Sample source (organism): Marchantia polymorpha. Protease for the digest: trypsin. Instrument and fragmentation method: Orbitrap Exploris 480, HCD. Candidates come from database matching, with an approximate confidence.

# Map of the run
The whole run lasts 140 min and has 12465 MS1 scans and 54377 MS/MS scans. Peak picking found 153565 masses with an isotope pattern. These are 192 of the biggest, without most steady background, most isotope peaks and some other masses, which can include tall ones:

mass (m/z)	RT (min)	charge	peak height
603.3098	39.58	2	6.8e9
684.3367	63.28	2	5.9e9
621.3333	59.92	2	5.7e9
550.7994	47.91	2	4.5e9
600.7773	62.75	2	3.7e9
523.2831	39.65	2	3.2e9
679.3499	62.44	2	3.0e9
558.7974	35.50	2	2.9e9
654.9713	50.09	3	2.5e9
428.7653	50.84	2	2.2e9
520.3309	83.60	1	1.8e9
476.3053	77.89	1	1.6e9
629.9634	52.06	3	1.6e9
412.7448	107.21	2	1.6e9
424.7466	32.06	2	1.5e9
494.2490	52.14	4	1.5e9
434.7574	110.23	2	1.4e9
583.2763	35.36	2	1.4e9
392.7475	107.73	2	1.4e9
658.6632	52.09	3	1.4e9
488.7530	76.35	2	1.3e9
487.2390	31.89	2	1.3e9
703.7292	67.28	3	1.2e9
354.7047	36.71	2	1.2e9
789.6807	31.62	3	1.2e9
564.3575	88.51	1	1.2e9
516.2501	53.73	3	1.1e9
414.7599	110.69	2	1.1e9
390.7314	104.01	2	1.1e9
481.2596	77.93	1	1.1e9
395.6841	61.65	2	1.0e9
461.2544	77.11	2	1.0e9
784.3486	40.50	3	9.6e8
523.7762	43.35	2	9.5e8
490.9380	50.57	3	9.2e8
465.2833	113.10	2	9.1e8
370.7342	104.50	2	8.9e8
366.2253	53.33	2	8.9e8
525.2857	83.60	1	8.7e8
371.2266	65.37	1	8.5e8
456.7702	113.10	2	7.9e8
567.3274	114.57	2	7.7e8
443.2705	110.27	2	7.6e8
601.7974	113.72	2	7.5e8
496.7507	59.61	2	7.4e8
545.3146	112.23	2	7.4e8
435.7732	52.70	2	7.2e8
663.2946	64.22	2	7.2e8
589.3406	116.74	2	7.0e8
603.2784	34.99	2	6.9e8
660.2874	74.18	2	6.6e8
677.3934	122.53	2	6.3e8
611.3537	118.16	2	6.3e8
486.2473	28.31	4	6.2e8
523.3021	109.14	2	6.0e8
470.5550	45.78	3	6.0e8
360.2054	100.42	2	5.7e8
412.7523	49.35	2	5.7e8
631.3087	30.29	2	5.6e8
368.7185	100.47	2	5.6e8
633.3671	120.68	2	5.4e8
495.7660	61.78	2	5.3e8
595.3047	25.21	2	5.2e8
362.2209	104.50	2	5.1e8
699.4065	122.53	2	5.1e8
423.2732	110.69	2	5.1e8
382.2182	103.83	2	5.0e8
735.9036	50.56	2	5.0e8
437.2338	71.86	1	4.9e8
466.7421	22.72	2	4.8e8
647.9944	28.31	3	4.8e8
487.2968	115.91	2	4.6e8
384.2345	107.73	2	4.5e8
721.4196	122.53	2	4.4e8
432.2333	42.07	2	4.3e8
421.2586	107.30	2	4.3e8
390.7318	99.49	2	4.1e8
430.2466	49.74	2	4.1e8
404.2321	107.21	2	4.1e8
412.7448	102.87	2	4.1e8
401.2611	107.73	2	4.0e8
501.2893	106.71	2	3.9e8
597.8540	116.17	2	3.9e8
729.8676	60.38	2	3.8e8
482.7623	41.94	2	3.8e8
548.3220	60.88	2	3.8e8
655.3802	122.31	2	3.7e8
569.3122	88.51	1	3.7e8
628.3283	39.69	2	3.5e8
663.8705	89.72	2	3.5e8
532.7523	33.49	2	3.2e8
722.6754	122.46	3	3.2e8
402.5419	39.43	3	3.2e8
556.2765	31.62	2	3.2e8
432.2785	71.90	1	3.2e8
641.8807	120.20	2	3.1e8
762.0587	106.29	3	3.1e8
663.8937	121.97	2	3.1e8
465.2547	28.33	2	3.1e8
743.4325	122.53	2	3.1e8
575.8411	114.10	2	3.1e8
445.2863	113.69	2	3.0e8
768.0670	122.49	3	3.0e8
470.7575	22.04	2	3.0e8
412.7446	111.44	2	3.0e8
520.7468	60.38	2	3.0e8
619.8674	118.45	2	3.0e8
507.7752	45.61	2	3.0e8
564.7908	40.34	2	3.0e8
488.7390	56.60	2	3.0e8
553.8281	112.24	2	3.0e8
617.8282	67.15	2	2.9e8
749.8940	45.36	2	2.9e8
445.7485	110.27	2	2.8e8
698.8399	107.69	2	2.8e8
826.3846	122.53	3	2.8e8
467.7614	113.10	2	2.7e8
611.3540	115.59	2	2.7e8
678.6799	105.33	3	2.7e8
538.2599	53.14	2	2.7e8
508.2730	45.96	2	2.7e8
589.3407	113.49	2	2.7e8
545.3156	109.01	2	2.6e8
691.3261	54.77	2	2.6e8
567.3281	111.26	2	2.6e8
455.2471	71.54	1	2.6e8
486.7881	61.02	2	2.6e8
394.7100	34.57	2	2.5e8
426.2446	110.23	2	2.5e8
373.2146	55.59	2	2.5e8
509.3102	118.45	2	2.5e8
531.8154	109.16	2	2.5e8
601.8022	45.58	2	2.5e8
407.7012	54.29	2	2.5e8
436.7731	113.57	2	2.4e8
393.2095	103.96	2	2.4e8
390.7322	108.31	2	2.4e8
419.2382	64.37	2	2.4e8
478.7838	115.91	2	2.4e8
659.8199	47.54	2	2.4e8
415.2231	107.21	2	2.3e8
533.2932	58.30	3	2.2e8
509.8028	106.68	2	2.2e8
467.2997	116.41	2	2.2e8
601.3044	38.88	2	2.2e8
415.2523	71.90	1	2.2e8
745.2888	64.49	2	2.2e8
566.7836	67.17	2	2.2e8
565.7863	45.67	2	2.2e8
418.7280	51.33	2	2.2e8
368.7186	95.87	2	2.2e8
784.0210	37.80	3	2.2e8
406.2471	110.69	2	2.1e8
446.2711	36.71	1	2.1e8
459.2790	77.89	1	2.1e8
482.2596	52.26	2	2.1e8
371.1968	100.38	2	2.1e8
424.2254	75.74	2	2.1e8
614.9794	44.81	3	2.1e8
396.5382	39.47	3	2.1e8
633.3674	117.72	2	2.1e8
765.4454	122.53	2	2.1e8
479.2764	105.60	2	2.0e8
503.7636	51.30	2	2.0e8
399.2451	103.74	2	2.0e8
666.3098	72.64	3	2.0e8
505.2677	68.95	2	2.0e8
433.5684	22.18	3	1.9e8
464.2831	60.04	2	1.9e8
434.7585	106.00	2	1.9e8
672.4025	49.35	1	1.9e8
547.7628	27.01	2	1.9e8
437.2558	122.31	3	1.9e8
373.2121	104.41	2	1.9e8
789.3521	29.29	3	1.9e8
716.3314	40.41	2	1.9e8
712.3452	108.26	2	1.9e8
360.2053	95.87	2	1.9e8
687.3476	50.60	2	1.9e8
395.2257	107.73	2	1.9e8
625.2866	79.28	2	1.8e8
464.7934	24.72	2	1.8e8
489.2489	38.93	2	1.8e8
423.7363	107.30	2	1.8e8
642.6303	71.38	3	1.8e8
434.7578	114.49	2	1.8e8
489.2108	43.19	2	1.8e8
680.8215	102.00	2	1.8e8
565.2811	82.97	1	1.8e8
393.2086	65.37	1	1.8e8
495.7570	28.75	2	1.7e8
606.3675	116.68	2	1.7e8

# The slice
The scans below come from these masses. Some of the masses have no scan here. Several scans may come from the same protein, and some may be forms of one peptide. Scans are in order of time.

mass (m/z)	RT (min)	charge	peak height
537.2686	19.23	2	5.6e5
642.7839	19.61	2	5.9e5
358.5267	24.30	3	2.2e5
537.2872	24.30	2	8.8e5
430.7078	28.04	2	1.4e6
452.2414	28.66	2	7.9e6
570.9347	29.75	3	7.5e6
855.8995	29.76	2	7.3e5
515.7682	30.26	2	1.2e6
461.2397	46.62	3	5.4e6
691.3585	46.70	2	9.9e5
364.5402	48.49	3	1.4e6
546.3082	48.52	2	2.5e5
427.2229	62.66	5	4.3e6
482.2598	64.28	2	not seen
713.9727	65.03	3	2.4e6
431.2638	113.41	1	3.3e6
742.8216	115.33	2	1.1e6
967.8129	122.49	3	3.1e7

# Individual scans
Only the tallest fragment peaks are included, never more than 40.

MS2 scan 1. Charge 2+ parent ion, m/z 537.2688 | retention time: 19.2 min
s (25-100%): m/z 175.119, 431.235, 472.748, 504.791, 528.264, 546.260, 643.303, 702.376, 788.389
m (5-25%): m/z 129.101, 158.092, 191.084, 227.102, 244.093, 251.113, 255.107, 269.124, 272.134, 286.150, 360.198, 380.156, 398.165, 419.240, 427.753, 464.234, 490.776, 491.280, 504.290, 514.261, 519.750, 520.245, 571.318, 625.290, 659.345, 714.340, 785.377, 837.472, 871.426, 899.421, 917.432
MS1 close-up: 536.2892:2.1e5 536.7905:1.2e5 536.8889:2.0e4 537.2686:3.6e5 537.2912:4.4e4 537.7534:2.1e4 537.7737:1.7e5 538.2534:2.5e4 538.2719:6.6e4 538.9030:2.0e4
Peak annotations:
  175.119 y1
  360.198 y3
  431.235 y4
  546.260 y5
  659.345 y6
  788.389 y7
  472.748 y8²⁺
  286.150 b2
  643.303 b5
  714.340 b6
  785.377 b7
  899.421 b8
  158.092 y1-NH3
  272.134 y2-NH3
  464.234 y8-NH3²⁺
  269.124 b2-NH3
  398.165 b3-NH3
  625.290 b5-H2O
  871.426 a8
  528.264 prec-H2O²⁺
  514.261 internal-RELD
Proposed sequence: ERELDAANR, probability 0.99

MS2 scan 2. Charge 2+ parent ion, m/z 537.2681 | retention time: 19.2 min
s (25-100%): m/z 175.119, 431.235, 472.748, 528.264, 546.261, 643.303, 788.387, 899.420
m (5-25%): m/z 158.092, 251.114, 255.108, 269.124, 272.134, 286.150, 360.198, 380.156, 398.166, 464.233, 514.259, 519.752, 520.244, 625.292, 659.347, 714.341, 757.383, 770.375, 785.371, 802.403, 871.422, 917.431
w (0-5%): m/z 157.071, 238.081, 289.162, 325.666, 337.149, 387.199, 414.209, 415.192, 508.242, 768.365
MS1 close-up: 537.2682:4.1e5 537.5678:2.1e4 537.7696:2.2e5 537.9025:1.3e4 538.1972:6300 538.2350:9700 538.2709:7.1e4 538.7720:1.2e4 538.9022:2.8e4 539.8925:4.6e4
Same precursor as scan 1 and at about the same time. Shared peaks include scan 1's b8, y1, y3, y4, y5, y6, y7 and y8²⁺.
Peak annotations:
  175.119 y1
  289.162 y2
  360.198 y3
  431.235 y4
  546.261 y5
  659.347 y6
  788.387 y7
  472.748 y8²⁺
  286.150 b2
  415.192 b3
  643.303 b5
  714.341 b6
  785.371 b7
  899.420 b8
  158.092 y1-NH3
  272.134 y2-NH3
  414.209 y4-NH3
  770.375 y7-H2O
  464.233 y8-NH3²⁺
  269.124 b2-NH3
  398.166 b3-NH3
  625.292 b5-H2O
  387.199 a3
  757.383 a7
  871.422 a8
  528.264 prec-H2O²⁺
  514.259 internal-RELD
Proposed sequence: ERELDAANR, probability 0.99

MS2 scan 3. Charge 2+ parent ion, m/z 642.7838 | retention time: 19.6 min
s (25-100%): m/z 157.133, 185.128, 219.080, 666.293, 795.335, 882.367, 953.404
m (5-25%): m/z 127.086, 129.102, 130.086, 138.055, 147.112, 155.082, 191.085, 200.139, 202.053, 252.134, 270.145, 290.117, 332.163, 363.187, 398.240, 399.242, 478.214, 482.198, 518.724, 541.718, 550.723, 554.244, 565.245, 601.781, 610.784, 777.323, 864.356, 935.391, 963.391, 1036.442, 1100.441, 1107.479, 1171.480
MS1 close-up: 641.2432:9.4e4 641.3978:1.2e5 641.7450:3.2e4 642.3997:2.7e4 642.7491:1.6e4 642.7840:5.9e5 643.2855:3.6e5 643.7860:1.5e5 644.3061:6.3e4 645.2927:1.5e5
Peak annotations:
  147.112 y1
  363.187 y3
  478.214 y4
  565.245 y5
  666.293 y6
  795.335 y7
  882.367 y8
  953.404 y9
  1100.441 y10
  550.723 y10²⁺
  1171.480 y11
  185.128 b2
  332.163 b3
  129.102 y1-H2O
  130.086 y1-NH3
  777.323 y7-H2O
  864.356 y8-H2O
  935.391 y9-H2O
  1036.442 y10-CH4SO
  518.724 y10-CH4SO²⁺
  541.718 y10-H2O²⁺
  1107.479 y11-CH4SO
  157.133 a2
  610.784 prec-CH4SO²⁺
  191.085 internal-AM[Oxidation]-CO
  219.080 internal-AM[Oxidation]
  290.117 internal-AM[Oxidation]A
Proposed sequence: LAM[Oxidation]ASETSDSEK, probability 0.99

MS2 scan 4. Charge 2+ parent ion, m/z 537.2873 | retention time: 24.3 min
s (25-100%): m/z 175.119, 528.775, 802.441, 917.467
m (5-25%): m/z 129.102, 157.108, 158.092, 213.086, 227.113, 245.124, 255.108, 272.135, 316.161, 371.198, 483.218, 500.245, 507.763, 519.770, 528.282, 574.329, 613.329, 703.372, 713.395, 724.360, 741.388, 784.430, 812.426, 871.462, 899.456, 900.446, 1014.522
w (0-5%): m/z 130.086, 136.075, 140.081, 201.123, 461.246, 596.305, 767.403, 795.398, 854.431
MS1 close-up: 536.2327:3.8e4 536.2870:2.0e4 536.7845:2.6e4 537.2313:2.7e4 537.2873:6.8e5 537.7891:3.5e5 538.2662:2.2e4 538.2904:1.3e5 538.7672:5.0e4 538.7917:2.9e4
Peak annotations:
  175.119 y1
  461.246 y4
  574.329 y5
  703.372 y6
  802.441 y7
  917.467 y8
  272.135 b2
  500.245 b4
  613.329 b5
  741.388 b6
  812.426 b7
  899.456 b8
  157.108 y1-H2O
  158.092 y1-NH3
  245.124 y2-NH3
  316.161 y3-NH3
  784.430 y7-H2O
  900.446 y8-NH3
  255.108 b2-NH3
  483.218 b4-NH3
  596.305 b5-NH3
  724.360 b6-NH3
  795.398 b7-NH3
  713.395 a6
  871.462 a8
  528.282 prec-H2O²⁺
  528.775 prec-NH3²⁺
Proposed sequence: RDVELQASR, probability 0.99

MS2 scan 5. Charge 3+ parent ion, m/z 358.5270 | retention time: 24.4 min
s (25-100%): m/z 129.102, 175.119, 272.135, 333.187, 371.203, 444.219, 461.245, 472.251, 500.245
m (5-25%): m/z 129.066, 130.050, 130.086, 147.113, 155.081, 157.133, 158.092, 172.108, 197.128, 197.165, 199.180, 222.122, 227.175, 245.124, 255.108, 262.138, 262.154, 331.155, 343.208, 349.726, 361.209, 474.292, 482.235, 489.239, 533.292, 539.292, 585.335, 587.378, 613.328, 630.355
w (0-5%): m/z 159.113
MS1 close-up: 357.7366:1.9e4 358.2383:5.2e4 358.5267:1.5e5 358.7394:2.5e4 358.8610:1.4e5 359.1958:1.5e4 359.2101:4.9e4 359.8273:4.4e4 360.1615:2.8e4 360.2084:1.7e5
The same neutral mass as scan 4, in a different charge state and at about the same time. The peaks in common include scan 4's b2, b4, b5, y1 and y4.
Peak annotations:
  175.119 y1
  262.154 y2
  333.187 y3
  461.245 y4
  272.135 b2
  371.203 b3
  500.245 b4
  613.328 b5
  158.092 y1-NH3
  245.124 y2-NH3
  444.219 y4-NH3
  222.122 y4-H2O²⁺
  255.108 b2-NH3
  482.235 b4-H2O
  343.208 a3
  472.251 a4
  585.335 a5
Proposed sequence: RDVELQASR, probability 0.99

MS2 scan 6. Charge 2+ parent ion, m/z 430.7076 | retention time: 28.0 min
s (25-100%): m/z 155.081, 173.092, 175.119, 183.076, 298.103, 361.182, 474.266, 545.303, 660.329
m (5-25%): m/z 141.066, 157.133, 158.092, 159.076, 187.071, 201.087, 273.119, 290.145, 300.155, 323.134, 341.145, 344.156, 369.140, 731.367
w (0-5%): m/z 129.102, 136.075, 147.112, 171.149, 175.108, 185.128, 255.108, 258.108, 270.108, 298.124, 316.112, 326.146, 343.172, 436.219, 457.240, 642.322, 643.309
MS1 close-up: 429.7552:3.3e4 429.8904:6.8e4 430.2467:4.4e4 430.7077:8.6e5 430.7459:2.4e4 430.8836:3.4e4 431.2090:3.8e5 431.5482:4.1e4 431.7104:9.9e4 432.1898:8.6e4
Peak annotations:
  175.119 y1
  290.145 y2
  361.182 y3
  474.266 y4
  545.303 y5
  660.329 y6
  731.367 y7
  201.087 b2
  316.112 b3
  158.092 y1-NH3
  273.119 y2-NH3
  343.172 y3-H2O
  344.156 y3-NH3
  457.240 y4-NH3
  642.322 y6-H2O
  643.309 y6-NH3
  183.076 b2-H2O
  298.103 b3-H2O
  369.140 b4-H2O
  173.092 a2
  157.133 internal-AL-CO
  159.076 internal-AD-CO
  185.128 internal-AL
  187.071 internal-AD
  258.108 internal-ADA
  300.155 internal-DAL
Proposed sequence: EADALADR, probability 0.99

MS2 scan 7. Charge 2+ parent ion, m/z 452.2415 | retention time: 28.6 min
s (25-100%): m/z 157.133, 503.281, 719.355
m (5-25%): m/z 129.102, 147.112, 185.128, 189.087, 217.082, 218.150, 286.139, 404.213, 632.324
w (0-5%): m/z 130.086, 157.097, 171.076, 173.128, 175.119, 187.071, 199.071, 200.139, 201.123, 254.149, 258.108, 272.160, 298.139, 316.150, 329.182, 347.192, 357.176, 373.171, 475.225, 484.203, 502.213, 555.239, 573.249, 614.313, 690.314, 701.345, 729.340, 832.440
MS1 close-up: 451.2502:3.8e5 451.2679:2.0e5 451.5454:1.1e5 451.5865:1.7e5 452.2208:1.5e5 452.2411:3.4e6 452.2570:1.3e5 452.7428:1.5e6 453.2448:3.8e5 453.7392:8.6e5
Peak annotations:
  147.112 y1
  218.150 y2
  347.192 y3
  404.213 y4
  503.281 y5
  632.324 y6
  719.355 y7
  832.440 y8
  185.128 b2
  272.160 b3
  129.102 y1-H2O
  130.086 y1-NH3
  200.139 y2-H2O
  201.123 y2-NH3
  329.182 y3-H2O
  614.313 y6-H2O
  701.345 y7-H2O
  254.149 b3-H2O
  157.133 a2
  157.097 internal-VG
  187.071 internal-GE
  189.087 internal-SE-CO
  199.071 internal-SE-H2O
  217.082 internal-SE
  258.108 internal-GEA
  286.139 internal-EVG
  298.139 internal-SEV-H2O
  316.150 internal-SEV
  357.176 internal-VGEA
  373.171 internal-SEVG
Proposed sequence: ALSEVGEAK, probability 0.99

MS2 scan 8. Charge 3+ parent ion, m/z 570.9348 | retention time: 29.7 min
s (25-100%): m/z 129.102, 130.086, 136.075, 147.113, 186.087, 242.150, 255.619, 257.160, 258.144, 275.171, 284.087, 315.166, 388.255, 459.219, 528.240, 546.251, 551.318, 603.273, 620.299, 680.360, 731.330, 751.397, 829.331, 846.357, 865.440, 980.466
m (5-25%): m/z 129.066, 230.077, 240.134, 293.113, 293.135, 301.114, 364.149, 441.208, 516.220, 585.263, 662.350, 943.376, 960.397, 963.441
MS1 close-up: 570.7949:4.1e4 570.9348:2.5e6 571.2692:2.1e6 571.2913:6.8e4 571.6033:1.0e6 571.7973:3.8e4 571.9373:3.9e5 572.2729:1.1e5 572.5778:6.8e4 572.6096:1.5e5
Peak annotations:
  147.113 y1
  275.171 y2
  388.255 y3
  551.318 y4
  680.360 y5
  751.397 y6
  865.440 y7
  980.466 y8
  315.166 b3
  459.219 b5
  546.251 b6
  603.273 b7
  731.330 b8
  846.357 b9
  960.397 b10
  516.220 b11²⁺
  129.102 y1-H2O
  130.086 y1-NH3
  257.160 y2-H2O
  258.144 y2-NH3
  662.350 y5-H2O
  963.441 y8-NH3
  441.208 b5-H2O
  528.240 b6-H2O
  585.263 b7-H2O
  293.135 b7-H2O²⁺
  829.331 b9-NH3
  943.376 b10-NH3
  186.087 internal-GQ
  230.077 internal-DN
  242.150 internal-LQ
  293.113 internal-EY
  301.114 internal-GQD
  364.149 internal-AEY
  136.075 imm Y
Proposed sequence: KADGSSGQDNAEYLQK, probability 0.99

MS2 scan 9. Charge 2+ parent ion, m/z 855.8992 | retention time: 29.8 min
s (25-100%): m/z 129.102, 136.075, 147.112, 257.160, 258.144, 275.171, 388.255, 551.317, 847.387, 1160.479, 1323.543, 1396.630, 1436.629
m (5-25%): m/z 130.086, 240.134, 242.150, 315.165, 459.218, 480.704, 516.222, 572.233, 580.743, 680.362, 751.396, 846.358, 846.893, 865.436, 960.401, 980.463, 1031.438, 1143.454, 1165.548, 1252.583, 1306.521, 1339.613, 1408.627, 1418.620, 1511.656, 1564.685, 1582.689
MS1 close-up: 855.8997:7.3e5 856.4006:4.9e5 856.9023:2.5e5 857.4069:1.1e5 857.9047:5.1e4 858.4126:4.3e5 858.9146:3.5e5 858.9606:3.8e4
Same neutral mass as scan 8, in a different charge state and at about the same time. Recurring here: that scan's y1, y2, y3, y4, y5, y6, y7 and y8.
Peak annotations:
  147.112 y1
  275.171 y2
  388.255 y3
  551.317 y4
  680.362 y5
  751.396 y6
  865.436 y7
  980.463 y8
  1165.548 y10
  1252.583 y11
  1339.613 y12
  1396.630 y13
  1511.656 y14
  1582.689 y15
  315.165 b3
  459.218 b5
  846.358 b9
  960.401 b10
  480.704 b10²⁺
  1031.438 b11
  516.222 b11²⁺
  1160.479 b12
  580.743 b12²⁺
  1323.543 b13
  1436.629 b14
  1564.685 b15
  129.102 y1-H2O
  130.086 y1-NH3
  257.160 y2-H2O
  258.144 y2-NH3
  1143.454 b12-NH3
  572.233 b12-NH3²⁺
  1306.521 b13-NH3
  1418.620 b14-H2O
  1408.627 a14
  846.893 prec-H2O²⁺
  847.387 prec-NH3²⁺
  242.150 internal-LQ
  136.075 imm Y
Proposed sequence: KADGSSGQDNAEYLQK, probability 0.99

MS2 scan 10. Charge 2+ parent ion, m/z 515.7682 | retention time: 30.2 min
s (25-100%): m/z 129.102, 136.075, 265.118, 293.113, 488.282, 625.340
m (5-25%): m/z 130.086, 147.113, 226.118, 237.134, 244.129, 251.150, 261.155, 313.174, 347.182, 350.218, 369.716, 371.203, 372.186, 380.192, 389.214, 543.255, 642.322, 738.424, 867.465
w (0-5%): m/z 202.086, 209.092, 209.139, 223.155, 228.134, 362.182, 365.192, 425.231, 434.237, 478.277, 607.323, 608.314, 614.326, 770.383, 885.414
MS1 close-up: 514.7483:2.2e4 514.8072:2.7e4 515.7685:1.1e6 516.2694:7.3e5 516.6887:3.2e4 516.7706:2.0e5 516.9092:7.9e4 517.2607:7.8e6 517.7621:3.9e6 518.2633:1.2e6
Peak annotations:
  147.113 y1
  261.155 y2
  389.214 y3
  488.282 y4
  625.340 y5
  313.174 y5²⁺
  738.424 y6
  369.716 y6²⁺
  867.465 y7
  434.237 y7²⁺
  293.113 b2
  543.255 b4
  642.322 b5
  770.383 b6
  129.102 y1-H2O
  130.086 y1-NH3
  244.129 y2-NH3
  371.203 y3-H2O
  372.186 y3-NH3
  608.314 y5-NH3
  425.231 y7-H2O²⁺
  265.118 a2
  614.326 a5
  209.139 internal-HV-CO
  223.155 internal-LH-CO
  228.134 internal-VQ
  237.134 internal-HV
  251.150 internal-LH
  350.218 internal-LHV
  362.182 internal-ELH-H2O
  365.192 internal-HVQ
  380.192 internal-ELH
  478.277 internal-LHVQ
  136.075 imm Y
Proposed sequence: YELHVQNK, probability 0.99

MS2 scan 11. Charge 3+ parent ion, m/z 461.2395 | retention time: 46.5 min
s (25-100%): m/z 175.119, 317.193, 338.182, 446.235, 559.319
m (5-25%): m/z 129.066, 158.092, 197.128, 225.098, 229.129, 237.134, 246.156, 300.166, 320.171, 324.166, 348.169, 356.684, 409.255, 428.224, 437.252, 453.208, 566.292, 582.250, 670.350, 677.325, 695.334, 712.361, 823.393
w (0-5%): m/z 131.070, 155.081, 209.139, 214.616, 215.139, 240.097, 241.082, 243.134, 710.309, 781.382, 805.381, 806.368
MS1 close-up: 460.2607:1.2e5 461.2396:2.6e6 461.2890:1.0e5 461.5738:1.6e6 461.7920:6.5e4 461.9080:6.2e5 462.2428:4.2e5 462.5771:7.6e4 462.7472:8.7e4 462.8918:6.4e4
Peak annotations:
  175.119 y1
  246.156 y2
  317.193 y3
  446.235 y4
  559.319 y5
  338.182 b3
  437.252 b4
  566.292 b5
  695.334 b6
  348.169 b6²⁺
  823.393 b7
  158.092 y1-NH3
  229.129 y2-NH3
  300.166 y3-NH3
  428.224 y4-H2O
  214.616 y4-H2O²⁺
  670.350 y6-NH3
  320.171 b3-H2O
  677.325 b6-H2O
  805.381 b7-H2O
  806.368 b7-NH3
  409.255 a4
  209.139 internal-HV-CO
  215.139 internal-LE-CO
  225.098 internal-SH
  237.134 internal-HV
  243.134 internal-LE
  324.166 internal-SHV
  453.208 internal-SHVE
Proposed sequence: LSHVEEQLEAAR, probability 0.99

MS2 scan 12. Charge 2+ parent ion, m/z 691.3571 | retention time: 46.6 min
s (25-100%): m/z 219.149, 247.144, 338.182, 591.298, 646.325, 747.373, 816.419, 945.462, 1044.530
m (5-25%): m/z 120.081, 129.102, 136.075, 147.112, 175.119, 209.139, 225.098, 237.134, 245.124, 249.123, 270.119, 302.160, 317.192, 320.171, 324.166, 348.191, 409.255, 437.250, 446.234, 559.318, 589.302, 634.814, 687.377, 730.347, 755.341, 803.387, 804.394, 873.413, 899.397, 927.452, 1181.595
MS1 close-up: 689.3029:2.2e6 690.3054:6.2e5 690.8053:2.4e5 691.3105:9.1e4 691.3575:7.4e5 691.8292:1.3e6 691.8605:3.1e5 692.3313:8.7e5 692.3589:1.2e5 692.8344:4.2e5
Same neutral mass as scan 11, at another charge and at about the same time. The peaks in common include that scan's b3, b4, y1, y3, y4 and y5.
Peak annotations:
  175.119 y1
  317.192 y3
  446.234 y4
  559.318 y5
  687.377 y6
  816.419 y7
  945.462 y8
  1044.530 y9
  1181.595 y10
  591.298 y10²⁺
  634.814 y11²⁺
  338.182 b3
  437.250 b4
  927.452 y8-H2O
  320.171 b3-H2O
  409.255 a4
  209.139 internal-HV-CO
  225.098 internal-SH
  237.134 internal-HV
  324.166 internal-SHV
Proposed sequence: LSHVEEQLEAAR, probability 0.99

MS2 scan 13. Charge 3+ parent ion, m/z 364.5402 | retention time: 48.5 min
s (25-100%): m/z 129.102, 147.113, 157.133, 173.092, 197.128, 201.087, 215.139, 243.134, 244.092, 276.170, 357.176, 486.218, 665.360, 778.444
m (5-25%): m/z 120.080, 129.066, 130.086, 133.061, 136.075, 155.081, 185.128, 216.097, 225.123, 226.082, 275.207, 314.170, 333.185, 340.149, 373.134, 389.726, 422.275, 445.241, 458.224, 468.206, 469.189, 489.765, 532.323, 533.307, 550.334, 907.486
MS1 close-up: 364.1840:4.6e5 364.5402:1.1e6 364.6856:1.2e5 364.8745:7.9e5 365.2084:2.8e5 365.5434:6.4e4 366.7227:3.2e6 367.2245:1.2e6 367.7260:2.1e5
Peak annotations:
  147.113 y1
  275.207 y2
  422.275 y3
  550.334 y4
  665.360 y5
  333.185 y5²⁺
  778.444 y6
  389.726 y6²⁺
  907.486 y7
  489.765 y8²⁺
  185.128 b2
  314.170 b3
  129.102 y1-H2O
  130.086 y1-NH3
  532.323 y4-H2O
  533.307 y4-NH3
  445.241 y7-H2O²⁺
  157.133 a2
  357.176 internal-LDQ
  486.218 internal-ELDQ
  120.080 imm F
Proposed sequence: IAELDQFKK, probability 0.99

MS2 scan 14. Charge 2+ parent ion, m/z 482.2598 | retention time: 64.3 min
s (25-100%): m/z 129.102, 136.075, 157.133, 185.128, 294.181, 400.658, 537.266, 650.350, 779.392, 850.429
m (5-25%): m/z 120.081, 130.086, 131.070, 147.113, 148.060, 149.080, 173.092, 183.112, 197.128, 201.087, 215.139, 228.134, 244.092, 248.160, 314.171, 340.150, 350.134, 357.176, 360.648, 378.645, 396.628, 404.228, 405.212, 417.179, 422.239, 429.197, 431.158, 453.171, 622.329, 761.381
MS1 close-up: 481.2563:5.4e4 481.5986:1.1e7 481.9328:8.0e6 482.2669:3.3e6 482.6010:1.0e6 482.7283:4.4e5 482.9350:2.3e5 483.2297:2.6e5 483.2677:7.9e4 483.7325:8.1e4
Against scan 13, the neutral mass is about 128.09 Da lighter. Recurring here: that scan's b2, b3 and y1. Moved by the same mass: that scan's y3 to 294.181 (y2 here), y4 to 422.239 (y3 here), y5 to 537.266 (y4 here), y6 to 650.350 (y5 here), y7 to 779.392 (y6 here).
Peak annotations:
  147.113 y1
  294.181 y2
  422.239 y3
  537.266 y4
  650.350 y5
  779.392 y6
  850.429 y7
  185.128 b2
  314.171 b3
  129.102 y1-H2O
  130.086 y1-NH3
  404.228 y3-H2O
  405.212 y3-NH3
  761.381 y6-H2O
  157.133 a2
  173.092 internal-AE-CO
  201.087 internal-AE
  244.092 internal-DQ
  357.176 internal-LDQ
  429.197 internal-AELD
  120.081 imm F
Proposed sequence: IAELDQFK, probability 0.99

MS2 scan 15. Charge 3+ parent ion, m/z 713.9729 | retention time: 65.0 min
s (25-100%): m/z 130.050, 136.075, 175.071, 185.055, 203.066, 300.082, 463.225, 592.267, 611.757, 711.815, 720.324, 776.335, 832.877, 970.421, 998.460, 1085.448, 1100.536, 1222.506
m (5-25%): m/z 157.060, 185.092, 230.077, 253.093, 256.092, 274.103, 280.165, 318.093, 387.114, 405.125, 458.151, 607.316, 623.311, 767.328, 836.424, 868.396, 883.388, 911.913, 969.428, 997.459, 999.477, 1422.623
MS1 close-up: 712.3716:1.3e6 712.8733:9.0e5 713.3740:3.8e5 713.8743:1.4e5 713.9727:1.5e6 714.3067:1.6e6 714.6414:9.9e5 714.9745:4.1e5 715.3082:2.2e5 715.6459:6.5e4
Peak annotations:
  463.225 y4
  592.267 y5
  720.324 y6
  883.388 y7
  970.421 y8
  1085.448 y9
  1222.506 y10
  611.757 y10²⁺
  1422.623 y12
  711.815 y12²⁺
  776.335 y13²⁺
  832.877 y14²⁺
  868.396 y15²⁺
  911.913 y16²⁺
  969.428 y17²⁺
  203.066 b2
  318.093 b3
  405.125 b4
  767.328 y13-H2O²⁺
  185.055 b2-H2O
  300.082 b3-H2O
  387.114 b4-H2O
  458.151 b5-H2O
  175.071 a2
  253.093 internal-HD
  256.092 internal-DSA-H2O
  274.103 internal-DSA
  136.075 imm Y
Proposed sequence: DSDSALESIHDSYQESSNR, probability 0.99

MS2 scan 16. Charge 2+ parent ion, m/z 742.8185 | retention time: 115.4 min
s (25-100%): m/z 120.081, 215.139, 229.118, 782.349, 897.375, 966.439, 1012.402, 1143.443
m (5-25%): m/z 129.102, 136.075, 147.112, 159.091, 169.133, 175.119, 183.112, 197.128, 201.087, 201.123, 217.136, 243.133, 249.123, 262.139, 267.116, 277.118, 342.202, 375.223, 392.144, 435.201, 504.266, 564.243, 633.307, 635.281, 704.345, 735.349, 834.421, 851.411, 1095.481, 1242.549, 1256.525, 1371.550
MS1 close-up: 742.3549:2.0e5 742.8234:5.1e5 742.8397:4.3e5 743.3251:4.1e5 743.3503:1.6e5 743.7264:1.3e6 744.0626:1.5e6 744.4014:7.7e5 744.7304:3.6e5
Peak annotations:
  175.119 y1
  435.201 y3
  564.243 y4
  635.281 y5
  782.349 y6
  897.375 y7
  1012.402 y8
  1143.443 y9
  1256.525 y10
  1371.550 y11
  229.118 b2
  342.202 b3
  201.123 a2
  201.087 internal-AE
  120.081 imm F
Proposed sequence: LDLMDDFAEMER, probability 0.99

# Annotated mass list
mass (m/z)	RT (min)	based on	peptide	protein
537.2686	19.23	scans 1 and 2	ERELDAANR	Uncharacterized protein (A0AAF6ASG5)
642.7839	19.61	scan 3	LAM[Oxidation]ASETSDSEK	Uncharacterized protein (A0AAF6ASG5)
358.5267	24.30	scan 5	RDVELQASR	Uncharacterized protein (A0AAF6ASG5)
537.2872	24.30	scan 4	RDVELQASR	Uncharacterized protein (A0AAF6ASG5)
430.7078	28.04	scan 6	EADALADR	Uncharacterized protein (A0AAF6ASG5)
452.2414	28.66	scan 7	ALSEVGEAK	Uncharacterized protein (A0AAF6ASG5)
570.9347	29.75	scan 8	KADGSSGQDNAEYLQK	Uncharacterized protein (A0AAF6ASG5)
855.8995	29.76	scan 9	KADGSSGQDNAEYLQK	Uncharacterized protein (A0AAF6ASG5)
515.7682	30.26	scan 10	YELHVQNK	Uncharacterized protein (A0AAF6ASG5)
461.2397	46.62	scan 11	LSHVEEQLEAAR	Uncharacterized protein (A0AAF6ASG5)
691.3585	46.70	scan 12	LSHVEEQLEAAR	Uncharacterized protein (A0AAF6ASG5)
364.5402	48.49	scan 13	IAELDQFKK	Uncharacterized protein (A0AAF6ASG5)
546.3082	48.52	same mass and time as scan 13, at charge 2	IAELDQFKK	Uncharacterized protein (A0AAF6ASG5)
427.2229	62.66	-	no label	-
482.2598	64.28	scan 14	IAELDQFK	Uncharacterized protein (A0AAF6ASG5)
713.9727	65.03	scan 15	DSDSALESIHDSYQESSNR	Uncharacterized protein (A0AAF6ASG5)
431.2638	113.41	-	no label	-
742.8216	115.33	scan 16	LDLMDDFAEMER	Uncharacterized protein (A0AAF6ASG5)
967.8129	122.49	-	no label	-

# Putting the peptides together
- Scans 1, 2, 3, 4, 5, 6, 7, 8, 9, 10, 11, 12, 13, 14, 15 and 16: 12 peptides of Uncharacterized protein (Mp_1g20920, A0AAF6ASG5). These scans cover residues 239-247, 273-280, 366-392, 410-418, 428-439, 484-492, 504-543 and 548-556 of its 1229 residues.